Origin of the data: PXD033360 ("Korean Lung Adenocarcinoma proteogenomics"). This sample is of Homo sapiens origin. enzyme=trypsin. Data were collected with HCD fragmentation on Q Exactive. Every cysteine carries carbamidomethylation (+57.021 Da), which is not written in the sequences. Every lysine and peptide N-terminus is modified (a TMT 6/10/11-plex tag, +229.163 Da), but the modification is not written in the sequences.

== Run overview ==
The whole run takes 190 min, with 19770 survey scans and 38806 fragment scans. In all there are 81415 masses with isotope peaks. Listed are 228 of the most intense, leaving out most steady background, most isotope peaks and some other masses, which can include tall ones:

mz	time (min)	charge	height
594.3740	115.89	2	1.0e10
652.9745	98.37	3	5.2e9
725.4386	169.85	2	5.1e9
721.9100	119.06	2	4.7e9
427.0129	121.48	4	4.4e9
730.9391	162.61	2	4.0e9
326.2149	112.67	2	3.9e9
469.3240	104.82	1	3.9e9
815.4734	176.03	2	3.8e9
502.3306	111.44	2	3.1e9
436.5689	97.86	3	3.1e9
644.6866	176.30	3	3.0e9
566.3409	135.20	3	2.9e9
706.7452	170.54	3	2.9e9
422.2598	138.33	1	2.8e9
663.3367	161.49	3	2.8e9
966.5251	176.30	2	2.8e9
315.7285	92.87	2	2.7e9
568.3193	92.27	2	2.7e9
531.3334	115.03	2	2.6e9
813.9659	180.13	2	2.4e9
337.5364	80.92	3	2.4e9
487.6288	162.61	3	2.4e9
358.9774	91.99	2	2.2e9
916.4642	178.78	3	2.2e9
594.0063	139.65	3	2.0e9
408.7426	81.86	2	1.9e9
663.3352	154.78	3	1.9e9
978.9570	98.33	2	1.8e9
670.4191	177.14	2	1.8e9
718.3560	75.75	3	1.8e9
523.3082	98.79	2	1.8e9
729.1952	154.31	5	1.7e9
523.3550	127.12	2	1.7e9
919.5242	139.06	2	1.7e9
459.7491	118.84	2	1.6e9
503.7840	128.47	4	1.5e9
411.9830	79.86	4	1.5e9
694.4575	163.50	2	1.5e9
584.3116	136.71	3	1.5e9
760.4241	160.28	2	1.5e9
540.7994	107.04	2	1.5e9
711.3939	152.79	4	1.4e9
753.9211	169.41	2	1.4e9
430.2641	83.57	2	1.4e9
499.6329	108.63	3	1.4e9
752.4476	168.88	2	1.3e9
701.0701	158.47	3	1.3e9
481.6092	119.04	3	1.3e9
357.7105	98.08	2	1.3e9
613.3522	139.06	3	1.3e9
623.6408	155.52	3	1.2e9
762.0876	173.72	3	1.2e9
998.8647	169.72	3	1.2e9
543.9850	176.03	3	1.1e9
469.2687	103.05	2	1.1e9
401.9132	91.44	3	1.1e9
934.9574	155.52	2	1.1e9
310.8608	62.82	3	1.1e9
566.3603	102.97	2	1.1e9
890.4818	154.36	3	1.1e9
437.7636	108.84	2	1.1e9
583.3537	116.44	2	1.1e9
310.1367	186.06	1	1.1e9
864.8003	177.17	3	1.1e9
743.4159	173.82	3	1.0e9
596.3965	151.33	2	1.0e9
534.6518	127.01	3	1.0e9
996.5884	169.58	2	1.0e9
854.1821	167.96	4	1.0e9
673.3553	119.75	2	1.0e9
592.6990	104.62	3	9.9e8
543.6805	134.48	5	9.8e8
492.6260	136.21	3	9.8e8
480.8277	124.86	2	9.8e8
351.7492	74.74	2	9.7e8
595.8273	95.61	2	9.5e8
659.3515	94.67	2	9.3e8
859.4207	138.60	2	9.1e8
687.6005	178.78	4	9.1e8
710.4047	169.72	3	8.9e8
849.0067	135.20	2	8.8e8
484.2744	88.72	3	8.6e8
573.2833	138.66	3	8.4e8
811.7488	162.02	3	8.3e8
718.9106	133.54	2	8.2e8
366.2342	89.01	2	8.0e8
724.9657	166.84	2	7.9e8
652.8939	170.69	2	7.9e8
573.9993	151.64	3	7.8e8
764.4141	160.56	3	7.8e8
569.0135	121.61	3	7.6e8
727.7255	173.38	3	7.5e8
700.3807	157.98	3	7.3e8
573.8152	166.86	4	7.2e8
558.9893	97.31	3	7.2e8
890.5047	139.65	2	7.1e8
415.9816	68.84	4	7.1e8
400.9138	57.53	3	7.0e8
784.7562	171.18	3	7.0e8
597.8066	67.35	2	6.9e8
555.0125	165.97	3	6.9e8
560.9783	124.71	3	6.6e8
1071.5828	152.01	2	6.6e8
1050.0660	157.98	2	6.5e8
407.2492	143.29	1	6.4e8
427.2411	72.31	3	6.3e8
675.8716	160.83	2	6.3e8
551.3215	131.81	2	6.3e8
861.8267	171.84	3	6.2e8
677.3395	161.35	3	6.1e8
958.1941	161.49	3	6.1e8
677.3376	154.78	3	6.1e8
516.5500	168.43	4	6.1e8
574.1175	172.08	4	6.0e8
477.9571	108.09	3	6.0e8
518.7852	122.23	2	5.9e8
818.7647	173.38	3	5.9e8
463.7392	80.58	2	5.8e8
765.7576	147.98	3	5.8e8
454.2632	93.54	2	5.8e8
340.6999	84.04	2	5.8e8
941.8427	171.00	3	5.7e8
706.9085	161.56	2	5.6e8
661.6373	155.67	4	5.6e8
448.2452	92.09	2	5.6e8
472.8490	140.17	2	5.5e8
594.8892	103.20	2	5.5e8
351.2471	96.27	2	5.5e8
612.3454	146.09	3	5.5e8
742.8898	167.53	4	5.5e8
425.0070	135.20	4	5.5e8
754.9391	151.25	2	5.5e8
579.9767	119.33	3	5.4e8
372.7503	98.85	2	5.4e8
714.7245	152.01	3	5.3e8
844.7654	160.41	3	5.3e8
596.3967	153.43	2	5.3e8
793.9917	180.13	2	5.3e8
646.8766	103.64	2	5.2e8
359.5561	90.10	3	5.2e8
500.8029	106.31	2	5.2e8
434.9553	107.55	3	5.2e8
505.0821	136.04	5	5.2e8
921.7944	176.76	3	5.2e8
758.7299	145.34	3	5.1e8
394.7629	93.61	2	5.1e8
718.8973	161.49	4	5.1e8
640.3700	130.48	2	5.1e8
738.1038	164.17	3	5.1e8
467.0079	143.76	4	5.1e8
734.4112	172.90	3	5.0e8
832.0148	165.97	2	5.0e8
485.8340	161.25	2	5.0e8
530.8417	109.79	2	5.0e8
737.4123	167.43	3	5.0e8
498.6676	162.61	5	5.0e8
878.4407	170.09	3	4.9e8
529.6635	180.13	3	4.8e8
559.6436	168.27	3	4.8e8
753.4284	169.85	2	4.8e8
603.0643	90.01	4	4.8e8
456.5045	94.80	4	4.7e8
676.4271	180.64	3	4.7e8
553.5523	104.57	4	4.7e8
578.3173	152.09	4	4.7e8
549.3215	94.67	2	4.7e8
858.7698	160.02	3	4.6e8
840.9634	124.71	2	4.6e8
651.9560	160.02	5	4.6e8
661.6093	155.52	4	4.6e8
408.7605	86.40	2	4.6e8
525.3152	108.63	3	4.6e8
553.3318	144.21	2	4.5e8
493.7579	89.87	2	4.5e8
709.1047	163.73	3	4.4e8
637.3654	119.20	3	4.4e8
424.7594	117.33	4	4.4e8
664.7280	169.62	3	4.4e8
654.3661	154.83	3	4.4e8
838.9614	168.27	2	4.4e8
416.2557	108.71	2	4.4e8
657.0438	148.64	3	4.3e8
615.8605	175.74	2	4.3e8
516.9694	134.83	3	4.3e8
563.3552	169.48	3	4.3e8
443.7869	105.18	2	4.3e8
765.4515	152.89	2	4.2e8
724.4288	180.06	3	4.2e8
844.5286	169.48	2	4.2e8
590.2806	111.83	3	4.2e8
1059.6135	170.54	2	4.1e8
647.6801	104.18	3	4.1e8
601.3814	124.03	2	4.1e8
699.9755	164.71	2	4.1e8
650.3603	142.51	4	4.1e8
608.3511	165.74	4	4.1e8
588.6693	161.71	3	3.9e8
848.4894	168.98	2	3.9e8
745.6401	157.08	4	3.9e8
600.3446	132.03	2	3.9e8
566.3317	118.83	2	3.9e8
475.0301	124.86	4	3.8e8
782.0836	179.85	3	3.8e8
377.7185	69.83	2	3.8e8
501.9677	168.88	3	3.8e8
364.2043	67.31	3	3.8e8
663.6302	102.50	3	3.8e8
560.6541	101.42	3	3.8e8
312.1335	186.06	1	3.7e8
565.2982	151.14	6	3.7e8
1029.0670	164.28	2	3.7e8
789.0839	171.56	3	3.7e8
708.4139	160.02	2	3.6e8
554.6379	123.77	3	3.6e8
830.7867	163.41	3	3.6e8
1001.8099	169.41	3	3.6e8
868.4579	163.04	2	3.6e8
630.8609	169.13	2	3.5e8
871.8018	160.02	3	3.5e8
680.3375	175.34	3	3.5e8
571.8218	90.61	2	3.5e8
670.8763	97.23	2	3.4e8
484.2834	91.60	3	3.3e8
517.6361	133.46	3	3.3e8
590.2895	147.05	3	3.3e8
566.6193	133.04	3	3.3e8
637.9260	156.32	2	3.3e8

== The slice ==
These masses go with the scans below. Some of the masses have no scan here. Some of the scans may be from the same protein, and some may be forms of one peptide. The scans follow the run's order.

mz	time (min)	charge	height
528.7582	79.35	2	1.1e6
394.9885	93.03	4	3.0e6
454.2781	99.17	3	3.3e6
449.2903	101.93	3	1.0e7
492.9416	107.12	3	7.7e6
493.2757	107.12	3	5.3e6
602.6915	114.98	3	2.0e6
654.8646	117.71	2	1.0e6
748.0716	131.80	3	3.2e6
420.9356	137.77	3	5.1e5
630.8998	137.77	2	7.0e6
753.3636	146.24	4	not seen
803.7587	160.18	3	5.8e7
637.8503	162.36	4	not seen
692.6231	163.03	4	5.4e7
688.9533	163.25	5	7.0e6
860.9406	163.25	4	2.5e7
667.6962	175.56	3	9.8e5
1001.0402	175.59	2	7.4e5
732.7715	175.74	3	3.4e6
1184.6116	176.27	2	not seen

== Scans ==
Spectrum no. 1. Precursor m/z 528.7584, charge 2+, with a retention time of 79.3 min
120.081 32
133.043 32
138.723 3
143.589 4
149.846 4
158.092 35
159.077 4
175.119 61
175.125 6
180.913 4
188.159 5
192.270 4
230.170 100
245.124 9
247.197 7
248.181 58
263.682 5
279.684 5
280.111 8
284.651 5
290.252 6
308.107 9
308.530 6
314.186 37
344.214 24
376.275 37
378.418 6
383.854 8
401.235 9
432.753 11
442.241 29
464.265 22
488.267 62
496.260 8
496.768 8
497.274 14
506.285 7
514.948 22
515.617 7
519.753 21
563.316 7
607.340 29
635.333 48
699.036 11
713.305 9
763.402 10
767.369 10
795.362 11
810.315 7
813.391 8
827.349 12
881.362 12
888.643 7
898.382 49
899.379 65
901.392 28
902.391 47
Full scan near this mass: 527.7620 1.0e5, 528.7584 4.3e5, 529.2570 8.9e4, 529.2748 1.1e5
ID: NGSFCSR (high)
Source protein: Transmembrane protein 168 (TMEM168, Q9H0V1)
What each peak is: 175.12 [y1]; 713.31 [y6]; 344.21 [b1]; 401.24 [b2]; 488.27 [b3]; 635.33 [b4]; 795.36 [b5]; 158.09 [y1-NH3]; 245.12 [y2-NH3]; 607.34 [a4]; 767.37 [a5]; 519.75 [prec-H2O++]; 120.08 [imm F]; 133.04 [imm C(cam)]; 230.17 [whole tag]

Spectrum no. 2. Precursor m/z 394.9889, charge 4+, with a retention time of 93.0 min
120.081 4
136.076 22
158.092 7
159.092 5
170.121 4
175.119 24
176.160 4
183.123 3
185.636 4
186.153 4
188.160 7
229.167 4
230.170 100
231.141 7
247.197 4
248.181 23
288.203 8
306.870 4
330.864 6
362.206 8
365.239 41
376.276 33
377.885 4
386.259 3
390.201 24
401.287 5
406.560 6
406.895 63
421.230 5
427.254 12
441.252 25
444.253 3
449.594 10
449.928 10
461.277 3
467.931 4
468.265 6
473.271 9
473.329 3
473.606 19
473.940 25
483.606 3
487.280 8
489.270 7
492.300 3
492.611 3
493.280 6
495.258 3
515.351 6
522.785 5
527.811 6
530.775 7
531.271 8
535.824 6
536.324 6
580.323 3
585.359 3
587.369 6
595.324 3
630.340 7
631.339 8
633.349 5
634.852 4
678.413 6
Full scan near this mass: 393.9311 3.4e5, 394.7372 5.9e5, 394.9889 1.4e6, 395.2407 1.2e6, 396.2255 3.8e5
ID: not identified

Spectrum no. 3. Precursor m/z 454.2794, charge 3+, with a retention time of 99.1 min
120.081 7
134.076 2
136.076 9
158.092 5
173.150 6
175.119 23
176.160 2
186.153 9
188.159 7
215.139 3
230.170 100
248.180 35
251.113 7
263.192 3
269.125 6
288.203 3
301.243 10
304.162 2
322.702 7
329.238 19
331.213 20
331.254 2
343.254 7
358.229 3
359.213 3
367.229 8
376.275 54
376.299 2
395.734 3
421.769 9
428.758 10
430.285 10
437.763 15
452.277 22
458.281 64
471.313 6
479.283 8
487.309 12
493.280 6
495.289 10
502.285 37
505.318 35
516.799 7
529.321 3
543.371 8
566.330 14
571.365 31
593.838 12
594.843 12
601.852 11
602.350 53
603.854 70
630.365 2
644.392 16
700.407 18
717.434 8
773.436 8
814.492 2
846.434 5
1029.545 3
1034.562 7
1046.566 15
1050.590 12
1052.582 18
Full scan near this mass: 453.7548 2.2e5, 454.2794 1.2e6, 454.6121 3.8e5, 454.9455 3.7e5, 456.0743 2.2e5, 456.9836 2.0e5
ID: VELEREK (very high)
Source protein: GTPase IMAP family member 4 (GIMAP4, Q9NUV9)
What each peak is: 376.28 [y1]; 505.32 [y2]; 331.21 [y3++]; 395.73 [y4++]; 452.28 [y5++]; 516.80 [y6++]; 329.24 [b1]; 458.28 [b2]; 571.37 [b3]; 700.41 [b4]; 428.76 [b5++]; 493.28 [b6++]; 487.31 [y2-H2O]; 644.39 [y3-NH3]; 322.70 [y3-NH3++]; 773.44 [y4-NH3]; 301.24 [a1]; 430.29 [a2]; 543.37 [a3]; 230.17 [whole tag]

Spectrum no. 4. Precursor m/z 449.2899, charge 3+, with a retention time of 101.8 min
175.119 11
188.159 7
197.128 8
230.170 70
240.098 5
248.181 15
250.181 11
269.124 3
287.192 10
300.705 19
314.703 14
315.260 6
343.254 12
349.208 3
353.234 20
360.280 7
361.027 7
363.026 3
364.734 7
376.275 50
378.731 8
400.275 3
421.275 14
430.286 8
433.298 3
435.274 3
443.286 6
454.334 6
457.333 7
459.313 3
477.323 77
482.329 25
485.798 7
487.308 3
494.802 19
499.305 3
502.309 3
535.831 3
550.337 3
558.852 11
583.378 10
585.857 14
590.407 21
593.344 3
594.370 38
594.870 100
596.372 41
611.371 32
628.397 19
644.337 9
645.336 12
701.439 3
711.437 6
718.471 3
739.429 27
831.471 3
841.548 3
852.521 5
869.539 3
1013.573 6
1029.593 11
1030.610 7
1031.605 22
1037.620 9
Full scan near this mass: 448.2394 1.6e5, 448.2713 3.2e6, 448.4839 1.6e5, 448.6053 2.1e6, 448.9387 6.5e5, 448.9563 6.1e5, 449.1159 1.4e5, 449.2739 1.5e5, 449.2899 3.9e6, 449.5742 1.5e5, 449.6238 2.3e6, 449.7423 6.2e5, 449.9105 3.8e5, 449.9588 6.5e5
ID: LREQLTK (very high)
Source protein: Kinesin-like protein KIF13B (KIF13B, Q9NQT8)
What each peak is: 376.28 [y1]; 477.32 [y2]; 590.41 [y3]; 718.47 [y4]; 502.31 [y6++]; 343.25 [b1]; 250.18 [b2++]; 628.40 [b3]; 314.70 [b3++]; 378.73 [b4++]; 869.54 [b5]; 435.27 [b5++]; 485.80 [b6++]; 459.31 [y2-H2O]; 287.19 [y3-NH3++]; 701.44 [y4-NH3]; 482.33 [b2-NH3]; 611.37 [b3-NH3]; 739.43 [b4-NH3]; 852.52 [b5-NH3]; 315.26 [a1]; 841.55 [a5]; 443.29 [prec-H2O+++]; 230.17 [whole tag]

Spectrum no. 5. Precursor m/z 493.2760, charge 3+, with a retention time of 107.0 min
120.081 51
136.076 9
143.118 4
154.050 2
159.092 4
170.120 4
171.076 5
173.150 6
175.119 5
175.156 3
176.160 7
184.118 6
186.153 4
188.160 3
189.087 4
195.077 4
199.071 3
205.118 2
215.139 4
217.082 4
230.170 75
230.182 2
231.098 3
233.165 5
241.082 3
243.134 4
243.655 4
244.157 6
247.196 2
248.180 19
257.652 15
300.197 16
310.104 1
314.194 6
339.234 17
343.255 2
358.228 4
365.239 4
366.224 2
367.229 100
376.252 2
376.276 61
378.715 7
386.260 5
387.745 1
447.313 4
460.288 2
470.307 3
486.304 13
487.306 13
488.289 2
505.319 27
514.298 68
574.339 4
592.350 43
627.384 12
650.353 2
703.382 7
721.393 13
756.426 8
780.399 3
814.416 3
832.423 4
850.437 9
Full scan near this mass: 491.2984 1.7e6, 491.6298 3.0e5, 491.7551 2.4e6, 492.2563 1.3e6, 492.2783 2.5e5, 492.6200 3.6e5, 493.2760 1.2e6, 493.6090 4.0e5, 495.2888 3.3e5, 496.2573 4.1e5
ID: HFLEESEK at M+1 (very high)
Source protein: Metalloendopeptidase OMA1, mitochondrial (OMA1, Q96E52)
What each peak is: 376.28 [y1]; 505.32 [y2]; 592.35 [y3]; 721.39 [y4]; 850.44 [y5]; 367.23 [b1]; 184.12 [b1++]; 514.30 [b2]; 257.65 [b2++]; 627.38 [b3]; 314.19 [b3++]; 756.43 [b4]; 378.72 [b4++]; 487.31 [y2-H2O]; 488.29 [y2-NH3]; 244.16 [y2-H2O++]; 574.34 [y3-H2O]; 703.38 [y4-H2O]; 832.42 [y5-H2O]; 339.23 [a1]; 486.30 [a2]; 189.09 [internal-ES-CO]; 199.07 [internal-ES-H2O]; 215.14 [internal-LE-CO]; 217.08 [internal-ES]; 243.13 [internal-LE]; 120.08 [imm F]; 230.17 [whole tag]

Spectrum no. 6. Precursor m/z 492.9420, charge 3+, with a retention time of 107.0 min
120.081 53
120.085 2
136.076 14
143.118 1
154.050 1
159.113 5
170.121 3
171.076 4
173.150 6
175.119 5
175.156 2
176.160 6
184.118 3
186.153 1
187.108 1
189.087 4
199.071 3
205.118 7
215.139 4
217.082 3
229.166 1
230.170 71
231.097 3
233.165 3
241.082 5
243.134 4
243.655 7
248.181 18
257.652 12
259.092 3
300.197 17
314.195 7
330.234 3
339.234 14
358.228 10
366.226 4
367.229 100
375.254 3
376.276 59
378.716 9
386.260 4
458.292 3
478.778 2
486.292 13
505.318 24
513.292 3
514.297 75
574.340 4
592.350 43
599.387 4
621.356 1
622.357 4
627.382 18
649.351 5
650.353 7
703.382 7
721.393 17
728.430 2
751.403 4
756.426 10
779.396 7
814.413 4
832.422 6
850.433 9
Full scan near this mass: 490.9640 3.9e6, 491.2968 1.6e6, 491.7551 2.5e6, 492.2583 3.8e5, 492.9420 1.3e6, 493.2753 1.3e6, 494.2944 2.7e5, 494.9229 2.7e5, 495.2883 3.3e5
ID: HFLEESEK (very high)
Source protein: Metalloendopeptidase OMA1, mitochondrial (OMA1, Q96E52)
What each peak is: 376.28 [y1]; 505.32 [y2]; 592.35 [y3]; 721.39 [y4]; 850.43 [y5]; 367.23 [b1]; 184.12 [b1++]; 514.30 [b2]; 257.65 [b2++]; 627.38 [b3]; 314.20 [b3++]; 756.43 [b4]; 378.72 [b4++]; 574.34 [y3-H2O]; 703.38 [y4-H2O]; 832.42 [y5-H2O]; 339.23 [a1]; 599.39 [a3]; 728.43 [a4]; 189.09 [internal-ES-CO]; 199.07 [internal-ES-H2O]; 215.14 [internal-LE-CO]; 217.08 [internal-ES]; 231.10 [internal-EE-CO]; 241.08 [internal-EE-H2O]; 243.13 [internal-LE]; 259.09 [internal-EE]; 120.08 [imm F]; 230.17 [whole tag]

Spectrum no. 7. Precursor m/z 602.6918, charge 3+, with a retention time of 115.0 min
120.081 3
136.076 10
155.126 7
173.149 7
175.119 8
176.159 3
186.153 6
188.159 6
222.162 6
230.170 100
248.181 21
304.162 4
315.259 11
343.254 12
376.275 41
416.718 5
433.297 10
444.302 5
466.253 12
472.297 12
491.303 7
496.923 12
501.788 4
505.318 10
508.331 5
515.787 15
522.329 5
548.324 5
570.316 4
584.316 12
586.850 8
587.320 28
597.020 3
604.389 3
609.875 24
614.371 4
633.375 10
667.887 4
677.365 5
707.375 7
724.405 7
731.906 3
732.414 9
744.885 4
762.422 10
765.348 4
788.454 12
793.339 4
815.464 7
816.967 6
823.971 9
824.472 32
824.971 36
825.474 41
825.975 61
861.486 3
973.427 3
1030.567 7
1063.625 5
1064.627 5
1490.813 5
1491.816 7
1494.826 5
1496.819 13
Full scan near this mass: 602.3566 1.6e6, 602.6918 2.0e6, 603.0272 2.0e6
ID: LEDKVEQEK at M+1 (very high)
Source protein: GTPase IMAP family member 4 (GIMAP4, Q9NUV9)
What each peak is: 376.28 [y1]; 505.32 [y2]; 633.38 [y3]; 762.42 [y4]; 861.49 [y5]; 609.88 [y6++]; 731.91 [y8++]; 343.25 [b1]; 472.30 [b2]; 587.32 [b3]; 522.33 [b5++]; 586.85 [b6++]; 315.26 [a1]; 444.30 [a2]; 230.17 [whole tag]; 732.41 [y8++ M+1]

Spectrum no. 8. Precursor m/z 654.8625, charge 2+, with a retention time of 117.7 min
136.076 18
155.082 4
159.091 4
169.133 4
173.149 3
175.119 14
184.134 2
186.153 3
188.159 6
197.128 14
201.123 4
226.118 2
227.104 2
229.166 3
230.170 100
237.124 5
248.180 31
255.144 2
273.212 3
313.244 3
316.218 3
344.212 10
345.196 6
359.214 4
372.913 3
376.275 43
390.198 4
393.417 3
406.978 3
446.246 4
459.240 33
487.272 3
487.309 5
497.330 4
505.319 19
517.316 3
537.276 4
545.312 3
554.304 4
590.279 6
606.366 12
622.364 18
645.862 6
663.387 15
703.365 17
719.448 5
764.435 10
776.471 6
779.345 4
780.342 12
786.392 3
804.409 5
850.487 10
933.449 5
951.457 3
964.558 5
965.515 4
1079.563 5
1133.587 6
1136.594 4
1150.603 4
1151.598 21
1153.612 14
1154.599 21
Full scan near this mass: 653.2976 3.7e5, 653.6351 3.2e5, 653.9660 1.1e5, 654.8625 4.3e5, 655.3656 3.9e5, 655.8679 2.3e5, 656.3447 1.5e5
ID: NDMLTEK (very high)
Source protein: Metalloendopeptidase OMA1, mitochondrial (OMA1, Q96E52)
What each peak is: 376.28 [y1]; 505.32 [y2]; 606.37 [y3]; 719.45 [y4]; 850.49 [y5]; 965.52 [y6]; 344.21 [b1]; 459.24 [b2]; 590.28 [b3]; 703.37 [b4]; 804.41 [b5]; 933.45 [b6]; 487.31 [y2-H2O]; 786.39 [b5-H2O]; 316.22 [a1]; 645.86 [prec-H2O++]; 230.17 [whole tag]

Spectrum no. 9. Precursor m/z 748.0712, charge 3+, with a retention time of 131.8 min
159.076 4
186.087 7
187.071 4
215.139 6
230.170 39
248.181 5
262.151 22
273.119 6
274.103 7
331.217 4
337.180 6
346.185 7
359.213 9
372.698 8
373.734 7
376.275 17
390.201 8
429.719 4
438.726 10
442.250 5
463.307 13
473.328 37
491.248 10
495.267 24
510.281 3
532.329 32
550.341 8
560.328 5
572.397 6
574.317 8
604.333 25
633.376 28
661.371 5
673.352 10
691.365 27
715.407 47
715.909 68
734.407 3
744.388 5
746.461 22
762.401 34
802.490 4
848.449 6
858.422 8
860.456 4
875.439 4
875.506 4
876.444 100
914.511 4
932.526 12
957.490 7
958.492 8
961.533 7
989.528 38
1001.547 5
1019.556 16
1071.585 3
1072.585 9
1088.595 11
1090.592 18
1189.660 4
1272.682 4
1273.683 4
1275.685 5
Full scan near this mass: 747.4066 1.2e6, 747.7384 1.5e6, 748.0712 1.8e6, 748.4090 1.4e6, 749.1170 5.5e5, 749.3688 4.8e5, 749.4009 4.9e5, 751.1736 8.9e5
ID: CTLSANLVASGELM(+15.99)SSK (high)
Source protein: U5 small nuclear ribonucleoprotein 200 kDa helicase (SNRNP200, O75643)
What each peak is: 376.28 [y1]; 463.31 [y2]; 550.34 [y3]; 390.20 [b1]; 491.25 [b2]; 604.33 [b3]; 691.37 [b4]; 762.40 [b5]; 876.44 [b6]; 989.53 [b7]; 1088.60 [b8]; 532.33 [y3-H2O]; 633.38 [y4-CH4SO]; 746.46 [y5-CH4SO]; 875.51 [y6-CH4SO]; 932.53 [y7-CH4SO]; 1019.56 [y8-CH4SO]; 1090.59 [y9-CH4SO]; 1189.66 [y10-CH4SO]; 673.35 [b4-H2O]; 744.39 [b5-H2O]; 734.41 [a5]; 848.45 [a6]; 961.53 [a7]; 273.12 [internal-SAN]; 274.10 [internal-SGE]; 230.17 [whole tag]

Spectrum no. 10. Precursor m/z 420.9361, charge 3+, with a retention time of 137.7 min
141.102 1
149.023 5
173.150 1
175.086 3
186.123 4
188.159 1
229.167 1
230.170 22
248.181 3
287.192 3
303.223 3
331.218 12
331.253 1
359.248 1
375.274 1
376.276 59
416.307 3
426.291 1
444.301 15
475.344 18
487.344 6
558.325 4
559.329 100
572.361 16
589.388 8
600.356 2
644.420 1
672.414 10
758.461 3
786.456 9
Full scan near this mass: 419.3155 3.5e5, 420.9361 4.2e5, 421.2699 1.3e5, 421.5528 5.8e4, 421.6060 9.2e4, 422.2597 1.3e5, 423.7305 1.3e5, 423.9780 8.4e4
ID: TLDINVK (very high)
Source protein: Dehydrogenase/reductase SDR family member 4 (DHRS4, Q9BTZ2) (or a close relative)
What each peak is: 376.28 [y1]; 475.34 [y2]; 589.39 [y3]; 331.22 [b1]; 444.30 [b2]; 559.33 [b3]; 672.41 [b4]; 786.46 [b5]; 359.25 [y1-NH3]; 572.36 [y3-NH3]; 426.29 [b2-H2O]; 303.22 [a1]; 416.31 [a2]; 644.42 [a4]; 758.46 [a5]; 230.17 [whole tag]

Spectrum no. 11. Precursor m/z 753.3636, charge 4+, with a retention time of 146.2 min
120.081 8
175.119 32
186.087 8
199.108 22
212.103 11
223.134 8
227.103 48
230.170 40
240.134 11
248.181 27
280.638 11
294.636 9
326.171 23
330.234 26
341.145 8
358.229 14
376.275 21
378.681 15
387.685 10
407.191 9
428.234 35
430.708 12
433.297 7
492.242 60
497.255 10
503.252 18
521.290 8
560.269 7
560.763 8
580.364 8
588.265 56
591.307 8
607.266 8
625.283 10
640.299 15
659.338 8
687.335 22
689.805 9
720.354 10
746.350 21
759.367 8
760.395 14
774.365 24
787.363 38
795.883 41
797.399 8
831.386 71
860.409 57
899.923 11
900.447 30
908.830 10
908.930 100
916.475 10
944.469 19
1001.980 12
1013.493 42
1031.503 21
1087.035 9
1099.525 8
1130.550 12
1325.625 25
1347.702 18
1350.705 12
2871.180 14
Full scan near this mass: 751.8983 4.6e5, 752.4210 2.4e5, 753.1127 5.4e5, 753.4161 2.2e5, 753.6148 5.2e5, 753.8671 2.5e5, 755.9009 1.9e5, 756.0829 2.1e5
ID: M(+15.99)DCVSGLSVPEVLEEDRELDSTER (very high)
Source protein: Inositol 1,4,5-trisphosphate-gated calcium channel ITPR3 (ITPR3, Q14573)
What each peak is: 175.12 [y1]; 607.27 [y5]; 720.35 [y6]; 503.25 [y8++]; 560.76 [y9++]; 625.28 [y10++]; 689.81 [y11++]; 746.35 [y12++]; 795.88 [y13++]; 860.41 [y14++]; 908.93 [y15++]; 1001.98 [y17++]; 1087.04 [y19++]; 1130.55 [y20++]; 831.39 [y7-H2O]; 787.36 [y13-NH3++]; 899.92 [y15-H2O++]; 428.23 [b2-CH4SO]; 588.27 [b3-CH4SO]; 687.34 [b4-CH4SO]; 774.37 [b5-CH4SO]; 944.47 [b7-CH4SO]; 1031.50 [b8-CH4SO]; 326.17 [internal-VPE]; 230.17 [whole tag]

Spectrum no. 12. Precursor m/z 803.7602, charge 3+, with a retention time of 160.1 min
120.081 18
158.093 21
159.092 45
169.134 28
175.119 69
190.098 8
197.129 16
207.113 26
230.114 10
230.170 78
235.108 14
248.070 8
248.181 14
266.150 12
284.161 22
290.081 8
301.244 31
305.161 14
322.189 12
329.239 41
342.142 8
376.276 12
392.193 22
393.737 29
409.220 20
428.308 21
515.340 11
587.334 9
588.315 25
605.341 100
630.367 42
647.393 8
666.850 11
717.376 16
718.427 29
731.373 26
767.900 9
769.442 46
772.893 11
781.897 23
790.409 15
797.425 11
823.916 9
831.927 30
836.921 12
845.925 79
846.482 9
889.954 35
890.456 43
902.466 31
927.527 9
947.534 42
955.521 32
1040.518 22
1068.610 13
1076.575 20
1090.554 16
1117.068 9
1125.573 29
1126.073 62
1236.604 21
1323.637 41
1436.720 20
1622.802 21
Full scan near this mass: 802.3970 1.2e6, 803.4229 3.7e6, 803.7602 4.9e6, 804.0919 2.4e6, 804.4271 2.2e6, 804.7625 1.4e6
ID: VVSDRWLSCETQLPVSFR at M+1 (very high)
Source protein: U5 small nuclear ribonucleoprotein 200 kDa helicase (SNRNP200, O75643)
What each peak is: 175.12 [y1]; 322.19 [y2]; 409.22 [y3]; 605.34 [y5]; 718.43 [y6]; 846.48 [y7]; 947.53 [y8]; 1076.58 [y9]; 1236.60 [y10]; 1323.64 [y11]; 1436.72 [y12]; 1622.80 [y13]; 889.95 [y14++]; 1040.52 [y17++]; 329.24 [b1]; 428.31 [b2]; 515.34 [b3]; 630.37 [b4]; 393.74 [b5++]; 666.85 [b9++]; 731.37 [b10++]; 781.90 [b11++]; 845.93 [b12++]; 902.47 [b13++]; 158.09 [y1-NH3]; 305.16 [y2-NH3]; 392.19 [y3-NH3]; 587.33 [y5-H2O]; 588.32 [y5-NH3]; 769.44 [b5-NH3]; 955.52 [b6-NH3]; 1068.61 [b7-NH3]; 772.89 [b11-H2O++]; 836.92 [b12-H2O++]; 301.24 [a1]; 797.43 [prec-H2O+++]; 169.13 [internal-PV-CO]; 197.13 [internal-PV]; 207.11 [internal-SF-CO]; 230.11 [internal-TQ]; 235.11 [internal-SF]; 248.07 [internal-SC]; 266.15 [internal-PVS-H2O]; 284.16 [internal-PVS]; 290.08 [internal-CE]; 120.08 [imm F]; 159.09 [imm W]; 230.17 [whole tag]; 890.46 [y14++ M+1]

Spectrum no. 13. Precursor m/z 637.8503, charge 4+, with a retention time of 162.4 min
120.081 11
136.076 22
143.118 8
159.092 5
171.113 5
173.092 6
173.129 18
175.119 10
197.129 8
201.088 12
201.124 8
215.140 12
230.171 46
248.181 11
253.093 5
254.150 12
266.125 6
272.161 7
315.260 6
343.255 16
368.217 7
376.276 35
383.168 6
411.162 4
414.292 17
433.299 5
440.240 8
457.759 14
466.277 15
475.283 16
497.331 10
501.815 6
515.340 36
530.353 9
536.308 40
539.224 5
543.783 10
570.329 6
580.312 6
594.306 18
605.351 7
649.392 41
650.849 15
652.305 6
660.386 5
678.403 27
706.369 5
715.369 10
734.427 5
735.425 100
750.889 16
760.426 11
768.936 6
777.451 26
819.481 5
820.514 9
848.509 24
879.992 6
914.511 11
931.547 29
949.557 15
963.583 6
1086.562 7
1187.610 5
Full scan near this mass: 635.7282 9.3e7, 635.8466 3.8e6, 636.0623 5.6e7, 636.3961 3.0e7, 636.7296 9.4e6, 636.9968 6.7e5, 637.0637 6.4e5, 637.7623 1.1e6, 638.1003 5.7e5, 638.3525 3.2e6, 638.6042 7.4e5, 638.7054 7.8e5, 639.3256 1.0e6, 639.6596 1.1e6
ID: LATYGITVAELTGDHQLCK (very high)
Source protein: U5 small nuclear ribonucleoprotein 200 kDa helicase (SNRNP200, O75643)
What each peak is: 376.28 [y1]; 536.31 [y2]; 649.39 [y3]; 777.45 [y4]; 914.51 [y5]; 457.76 [y5++]; 1086.56 [y7]; 543.78 [y7++]; 1187.61 [y8]; 594.31 [y8++]; 650.85 [y9++]; 715.37 [y10++]; 750.89 [y11++]; 343.26 [b1]; 414.29 [b2]; 515.34 [b3]; 678.40 [b4]; 735.43 [b5]; 848.51 [b6]; 949.56 [b7]; 760.43 [y4-NH3]; 706.37 [y10-H2O++]; 497.33 [b3-H2O]; 931.55 [b7-H2O]; 315.26 [a1]; 820.51 [a6]; 143.12 [internal-GI-CO]; 171.11 [internal-GI]; 173.09 [internal-AT]; 173.13 [internal-TV-CO]; 197.13 [internal-IT-H2O]; 201.09 [internal-AE]; 201.12 [internal-TV]; 215.14 [internal-IT]; 253.09 [internal-DH]; 254.15 [internal-GIT-H2O]; 266.13 [internal-HQ]; 272.16 [internal-GIT]; 411.16 [internal-TGDH]; 136.08 [imm Y]; 230.17 [whole tag]

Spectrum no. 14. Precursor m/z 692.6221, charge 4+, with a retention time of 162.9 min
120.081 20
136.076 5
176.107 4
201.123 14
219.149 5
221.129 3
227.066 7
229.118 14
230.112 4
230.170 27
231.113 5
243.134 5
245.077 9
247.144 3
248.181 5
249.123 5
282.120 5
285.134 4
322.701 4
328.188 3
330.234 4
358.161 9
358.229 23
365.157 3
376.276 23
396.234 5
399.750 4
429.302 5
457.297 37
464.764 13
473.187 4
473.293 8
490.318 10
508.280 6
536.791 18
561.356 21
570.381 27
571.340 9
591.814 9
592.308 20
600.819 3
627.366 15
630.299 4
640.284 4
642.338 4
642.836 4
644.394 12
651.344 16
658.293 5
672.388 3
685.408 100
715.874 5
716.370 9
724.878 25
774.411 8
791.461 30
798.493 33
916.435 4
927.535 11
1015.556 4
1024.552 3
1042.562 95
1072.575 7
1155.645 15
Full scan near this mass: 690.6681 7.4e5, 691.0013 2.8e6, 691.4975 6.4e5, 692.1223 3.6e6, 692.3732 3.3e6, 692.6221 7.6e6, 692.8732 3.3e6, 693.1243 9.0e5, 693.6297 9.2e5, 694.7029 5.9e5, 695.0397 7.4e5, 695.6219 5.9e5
ID: QVLDLEDLVFTQGSHFM(+15.99)ANK at M+1 (very high)
Source protein: U5 small nuclear ribonucleoprotein 200 kDa helicase (SNRNP200, O75643)
What each peak is: 376.28 [y1]; 490.32 [y2]; 561.36 [y3]; 358.23 [b1]; 457.30 [b2]; 570.38 [b3]; 685.41 [b4]; 798.49 [b5]; 927.54 [b6]; 1042.56 [b7]; 1155.65 [b8]; 473.29 [y2-NH3]; 644.39 [y4-CH4SO]; 791.46 [y5-CH4SO]; 1015.56 [y7-CH4SO]; 1072.58 [y8-CH4SO]; 1024.55 [b7-H2O]; 330.23 [a1]; 429.30 [a2]; 201.12 [internal-LD-CO]; 219.15 [internal-VF-CO]; 221.13 [internal-FT-CO]; 227.07 [internal-ED-H2O]; 229.12 [internal-LD]; 230.11 [internal-TQ]; 231.11 [internal-FT-H2O]; 243.13 [internal-LE]; 245.08 [internal-ED]; 247.14 [internal-VF]; 249.12 [internal-FT]; 282.12 [internal-GSH]; 285.13 [internal-HF]; 328.19 [internal-VLD]; 358.16 [internal-DLE]; 473.19 [internal-DLED]; 120.08 [imm F]; 230.17 [whole tag]

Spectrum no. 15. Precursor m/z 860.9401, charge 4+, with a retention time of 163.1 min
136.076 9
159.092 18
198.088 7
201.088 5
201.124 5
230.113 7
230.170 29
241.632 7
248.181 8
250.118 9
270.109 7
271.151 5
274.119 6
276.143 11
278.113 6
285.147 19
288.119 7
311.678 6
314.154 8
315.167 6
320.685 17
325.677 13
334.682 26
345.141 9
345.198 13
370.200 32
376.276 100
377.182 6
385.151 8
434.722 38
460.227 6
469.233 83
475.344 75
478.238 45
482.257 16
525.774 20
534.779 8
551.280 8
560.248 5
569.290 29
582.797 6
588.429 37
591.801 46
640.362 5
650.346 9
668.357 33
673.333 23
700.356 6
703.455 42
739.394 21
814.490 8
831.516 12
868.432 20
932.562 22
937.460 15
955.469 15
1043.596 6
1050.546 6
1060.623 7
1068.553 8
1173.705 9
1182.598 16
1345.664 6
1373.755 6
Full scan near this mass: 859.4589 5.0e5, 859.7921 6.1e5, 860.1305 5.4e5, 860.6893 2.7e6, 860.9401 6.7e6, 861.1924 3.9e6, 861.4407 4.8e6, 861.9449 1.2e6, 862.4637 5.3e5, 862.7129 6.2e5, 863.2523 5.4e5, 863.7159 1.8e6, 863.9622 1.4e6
ID: DHSVAESLNYVASWNM(+15.99)SMLQTQDLVK (low) / DHSVAESLNYVASWNMSM(+15.99)LQTQDLVK (low)
The site of the modification is ambiguous.
Source protein: Delta(3,5)-Delta(2,4)-dienoyl-CoA isomerase, mitochondrial (ECH1, Q13011)
What each peak is (top candidate): 376.28 [y1]; 475.34 [y2]; 588.43 [y3]; 703.46 [y4]; 831.52 [y5]; 932.56 [y6]; 1060.62 [y7]; 1173.71 [y8]; 345.20 [b1]; 482.26 [b2]; 241.63 [b2++]; 569.29 [b3]; 285.15 [b3++]; 668.36 [b4]; 334.68 [b4++]; 739.39 [b5]; 370.20 [b5++]; 868.43 [b6]; 434.72 [b6++]; 955.47 [b7]; 478.24 [b7++]; 1068.55 [b8]; 534.78 [b8++]; 1182.60 [b9]; 591.80 [b9++]; 1345.66 [b10]; 673.33 [b10++]; 814.49 [y5-NH3]; 1043.60 [y7-NH3]; 1373.76 [y10-H2O]; 551.28 [b3-H2O]; 276.14 [b3-H2O++]; 650.35 [b4-H2O]; 325.68 [b4-H2O++]; 937.46 [b7-H2O]; 469.23 [b7-H2O++]; 1050.55 [b8-H2O]; 525.77 [b8-H2O++]; 582.80 [b9-H2O++]; 640.36 [a4]; 201.09 [internal-AE]; 201.12 [internal-SL]; 230.11 [internal-QT]; 250.12 [internal-NY-CO]; 270.11 [internal-AES-H2O]; 274.12 [internal-SW]; 278.11 [internal-NY]; 288.12 [internal-AES]; 315.17 [internal-SLN]; 345.14 [internal-TQD]; 377.18 [internal-NYV]; 136.08 [imm Y]; 159.09 [imm W]; 230.17 [whole tag]

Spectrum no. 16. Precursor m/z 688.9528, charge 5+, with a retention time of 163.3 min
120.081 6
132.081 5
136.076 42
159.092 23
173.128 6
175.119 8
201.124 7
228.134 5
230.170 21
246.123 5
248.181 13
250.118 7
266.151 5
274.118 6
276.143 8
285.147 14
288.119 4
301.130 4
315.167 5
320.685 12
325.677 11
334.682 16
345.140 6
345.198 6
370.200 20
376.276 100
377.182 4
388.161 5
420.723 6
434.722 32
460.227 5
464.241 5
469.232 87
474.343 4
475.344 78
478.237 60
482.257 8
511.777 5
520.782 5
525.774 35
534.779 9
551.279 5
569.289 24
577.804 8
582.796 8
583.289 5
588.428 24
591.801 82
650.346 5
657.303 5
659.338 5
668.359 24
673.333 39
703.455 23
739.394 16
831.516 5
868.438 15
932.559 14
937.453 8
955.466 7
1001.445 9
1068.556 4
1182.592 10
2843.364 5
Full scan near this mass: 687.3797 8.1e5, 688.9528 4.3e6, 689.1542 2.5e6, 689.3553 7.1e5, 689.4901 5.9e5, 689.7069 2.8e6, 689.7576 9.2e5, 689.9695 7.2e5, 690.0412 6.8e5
ID: DHSVAESLNYVASWNMSM(+15.99)LQTQDLVK (low) / DHSVAESLNYVASWNM(+15.99)SMLQTQDLVK (low)
The site of the modification is ambiguous.
Source protein: Delta(3,5)-Delta(2,4)-dienoyl-CoA isomerase, mitochondrial (ECH1, Q13011)
What each peak is (top candidate): 376.28 [y1]; 475.34 [y2]; 588.43 [y3]; 703.46 [y4]; 831.52 [y5]; 932.56 [y6]; 345.20 [b1]; 482.26 [b2]; 569.29 [b3]; 285.15 [b3++]; 668.36 [b4]; 334.68 [b4++]; 739.39 [b5]; 370.20 [b5++]; 868.44 [b6]; 434.72 [b6++]; 955.47 [b7]; 478.24 [b7++]; 1068.56 [b8]; 534.78 [b8++]; 1182.59 [b9]; 591.80 [b9++]; 673.33 [b10++]; 464.24 [b2-H2O]; 551.28 [b3-H2O]; 276.14 [b3-H2O++]; 650.35 [b4-H2O]; 325.68 [b4-H2O++]; 937.45 [b7-H2O]; 469.23 [b7-H2O++]; 525.77 [b8-H2O++]; 582.80 [b9-H2O++]; 583.29 [b9-NH3++]; 173.13 [internal-SL-CO]; 201.12 [internal-SL]; 228.13 [internal-LN]; 246.12 [internal-SW-CO]; 274.12 [internal-SW]; 288.12 [internal-AES]; 301.13 [internal-WN]; 315.17 [internal-SLN]; 345.14 [internal-TQD]; 377.18 [internal-NYV]; 388.16 [internal-SWN]; 136.08 [imm Y]; 159.09 [imm W]; 230.17 [whole tag]

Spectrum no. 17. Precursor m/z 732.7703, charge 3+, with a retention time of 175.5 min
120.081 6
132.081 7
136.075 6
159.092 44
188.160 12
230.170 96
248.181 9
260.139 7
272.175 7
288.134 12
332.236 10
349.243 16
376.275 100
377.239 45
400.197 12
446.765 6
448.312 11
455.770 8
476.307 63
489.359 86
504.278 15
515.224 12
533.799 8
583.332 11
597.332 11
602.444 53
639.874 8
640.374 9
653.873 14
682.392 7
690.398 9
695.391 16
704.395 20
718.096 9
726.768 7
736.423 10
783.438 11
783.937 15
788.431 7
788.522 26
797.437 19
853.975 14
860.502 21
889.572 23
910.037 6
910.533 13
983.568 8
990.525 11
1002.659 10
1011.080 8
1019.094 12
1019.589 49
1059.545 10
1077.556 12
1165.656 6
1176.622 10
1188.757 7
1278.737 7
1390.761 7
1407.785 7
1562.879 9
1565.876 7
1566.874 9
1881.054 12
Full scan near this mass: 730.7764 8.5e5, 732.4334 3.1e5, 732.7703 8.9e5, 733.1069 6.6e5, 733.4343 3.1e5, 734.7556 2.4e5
ID: FVPYRDSVLTWLLK at M+1 (very high)
Source protein: Kinesin-like protein KIF13B (KIF13B, Q9NQT8) (or a close relative)
What each peak is: 376.28 [y1]; 489.36 [y2]; 602.44 [y3]; 788.52 [y4]; 889.57 [y5]; 1002.66 [y6]; 1188.76 [y8]; 860.50 [y12++]; 910.04 [y13++]; 377.24 [b1]; 476.31 [b2]; 736.42 [b4]; 446.77 [b5++]; 504.28 [b6++]; 597.33 [b8++]; 653.87 [b9++]; 1407.79 [b10]; 704.40 [b10++]; 797.44 [b11++]; 853.98 [b12++]; 990.53 [b6-NH3]; 1077.56 [b7-NH3]; 1176.62 [b8-NH3]; 1390.76 [b10-NH3]; 695.39 [b10-H2O++]; 788.43 [b11-H2O++]; 349.24 [a1]; 448.31 [a2]; 726.77 [prec-NH3+++]; 260.14 [internal-TW-CO]; 288.13 [internal-TW]; 120.08 [imm F]; 136.08 [imm Y]; 159.09 [imm W]; 230.17 [whole tag]; 910.53 [y13++ M+1]

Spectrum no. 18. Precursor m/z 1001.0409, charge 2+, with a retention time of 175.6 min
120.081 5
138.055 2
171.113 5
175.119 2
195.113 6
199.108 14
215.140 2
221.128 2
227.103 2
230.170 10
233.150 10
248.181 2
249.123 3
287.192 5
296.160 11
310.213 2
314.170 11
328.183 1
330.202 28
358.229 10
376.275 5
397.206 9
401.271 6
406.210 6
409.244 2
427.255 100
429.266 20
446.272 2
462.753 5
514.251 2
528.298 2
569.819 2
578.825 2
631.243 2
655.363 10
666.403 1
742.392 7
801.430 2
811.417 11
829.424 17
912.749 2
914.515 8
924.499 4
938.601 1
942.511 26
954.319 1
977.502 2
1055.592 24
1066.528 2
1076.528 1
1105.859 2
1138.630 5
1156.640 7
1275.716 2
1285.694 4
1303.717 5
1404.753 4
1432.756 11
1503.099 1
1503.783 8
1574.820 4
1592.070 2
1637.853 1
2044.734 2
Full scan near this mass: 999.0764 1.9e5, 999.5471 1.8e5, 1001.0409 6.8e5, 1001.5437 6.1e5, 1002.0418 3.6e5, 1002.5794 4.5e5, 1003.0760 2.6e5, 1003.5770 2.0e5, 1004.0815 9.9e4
ID: GAAPESSLITFEAAPPTL (very high)
Source protein: Transmembrane protein 115 (TMEM115, Q12893)
What each peak is: 233.15 [y2]; 330.20 [y3]; 427.26 [y4]; 287.19 [b1]; 358.23 [b2]; 429.27 [b3]; 655.36 [b5]; 742.39 [b6]; 829.42 [b7]; 942.51 [b8]; 1055.59 [b9]; 1156.64 [b10]; 1303.72 [b11]; 1432.76 [b12]; 1503.78 [b13]; 1574.82 [b14]; 215.14 [y2-H2O]; 409.24 [y4-H2O]; 811.42 [b7-H2O]; 924.50 [b8-H2O]; 1138.63 [b10-H2O]; 1285.69 [b11-H2O]; 401.27 [a3]; 801.43 [a7]; 914.52 [a8]; 1275.72 [a11]; 1404.75 [a12]; 171.11 [internal-PT-CO]; 195.11 [internal-PP]; 199.11 [internal-PT]; 221.13 [internal-TF-CO]; 227.10 [internal-PE]; 249.12 [internal-TF]; 296.16 [internal-PPT]; 514.25 [internal-PESSL]; 120.08 [imm F]; 230.17 [whole tag]

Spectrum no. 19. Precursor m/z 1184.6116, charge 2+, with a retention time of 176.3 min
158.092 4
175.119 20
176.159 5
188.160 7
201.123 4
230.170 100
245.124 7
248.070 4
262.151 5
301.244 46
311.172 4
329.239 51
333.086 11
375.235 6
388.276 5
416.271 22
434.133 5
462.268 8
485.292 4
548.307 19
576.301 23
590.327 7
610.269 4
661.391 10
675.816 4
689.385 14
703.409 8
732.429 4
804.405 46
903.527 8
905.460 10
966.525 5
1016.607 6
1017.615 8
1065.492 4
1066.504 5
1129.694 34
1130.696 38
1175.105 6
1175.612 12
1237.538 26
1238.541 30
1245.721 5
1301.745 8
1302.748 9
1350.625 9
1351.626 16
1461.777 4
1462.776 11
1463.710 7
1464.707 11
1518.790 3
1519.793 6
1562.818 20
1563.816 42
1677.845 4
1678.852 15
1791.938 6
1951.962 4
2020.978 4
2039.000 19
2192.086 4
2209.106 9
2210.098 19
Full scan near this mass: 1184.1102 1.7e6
ID: no peptide assigned

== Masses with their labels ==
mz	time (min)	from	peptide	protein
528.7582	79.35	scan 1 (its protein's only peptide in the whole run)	NGSFCSR	TMEM168 (rests on one peptide)
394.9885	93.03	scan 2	not assigned	-
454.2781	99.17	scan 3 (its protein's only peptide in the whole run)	VELEREK	GIMAP4 (rests on one peptide)
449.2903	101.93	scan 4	LREQLTK	KIF13B
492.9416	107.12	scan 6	HFLEESEK	OMA1
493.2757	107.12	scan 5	HFLEESEK at M+1	OMA1
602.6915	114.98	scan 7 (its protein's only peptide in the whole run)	LEDKVEQEK at M+1	GIMAP4 (rests on one peptide)
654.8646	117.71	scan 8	NDMLTEK	OMA1
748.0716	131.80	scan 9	CTLSANLVASGELM(+15.99)SSK	SNRNP200
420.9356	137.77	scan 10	TLDINVK	DHRS4 (or a close relative)
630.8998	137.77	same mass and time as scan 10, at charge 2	TLDINVK	DHRS4 (or a close relative)
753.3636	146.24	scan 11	M(+15.99)DCVSGLSVPEVLEEDRELDSTER	ITPR3
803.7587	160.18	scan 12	VVSDRWLSCETQLPVSFR at M+1	SNRNP200
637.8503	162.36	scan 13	LATYGITVAELTGDHQLCK	SNRNP200
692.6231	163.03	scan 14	QVLDLEDLVFTQGSHFM(+15.99)ANK at M+1	SNRNP200
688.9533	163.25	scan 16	DHSVAESLNYVASWNMSM(+15.99)LQTQDLVK (site uncertain)	ECH1
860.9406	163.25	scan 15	DHSVAESLNYVASWNM(+15.99)SMLQTQDLVK (site uncertain)	ECH1
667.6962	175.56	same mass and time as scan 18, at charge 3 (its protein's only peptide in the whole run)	GAAPESSLITFEAAPPTL	TMEM115 (rests on one peptide)
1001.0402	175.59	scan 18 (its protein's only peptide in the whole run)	GAAPESSLITFEAAPPTL	TMEM115 (rests on one peptide)
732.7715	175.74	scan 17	FVPYRDSVLTWLLK at M+1	KIF13B (or a close relative)
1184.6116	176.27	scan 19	not assigned	-

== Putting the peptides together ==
- Scans 3 and 7: 2 peptides of GTPase IMAP family member 4 (GIMAP4, Q9NUV9). These scans cover residues 246-252 and 266-274 of its 329 residues.
- Scans 4 and 17: 2 peptides of Kinesin-like protein KIF13B (KIF13B, Q9NQT8). These scans cover residues 302-315 and 378-384 of its 1826 residues. 1 of the peptides could also come from a close relative.
- Scans 5, 6 and 8: 2 peptides of Metalloendopeptidase OMA1, mitochondrial (OMA1, Q96E52). These scans cover residues 250-256 and 483-490 of its 524 residues.
- Scans 9, 12, 13 and 14: 4 peptides of U5 small nuclear ribonucleoprotein 200 kDa helicase (SNRNP200, O75643). These scans cover residues 238-254, 407-426, 559-577 and 1270-1287 of its 2136 residues.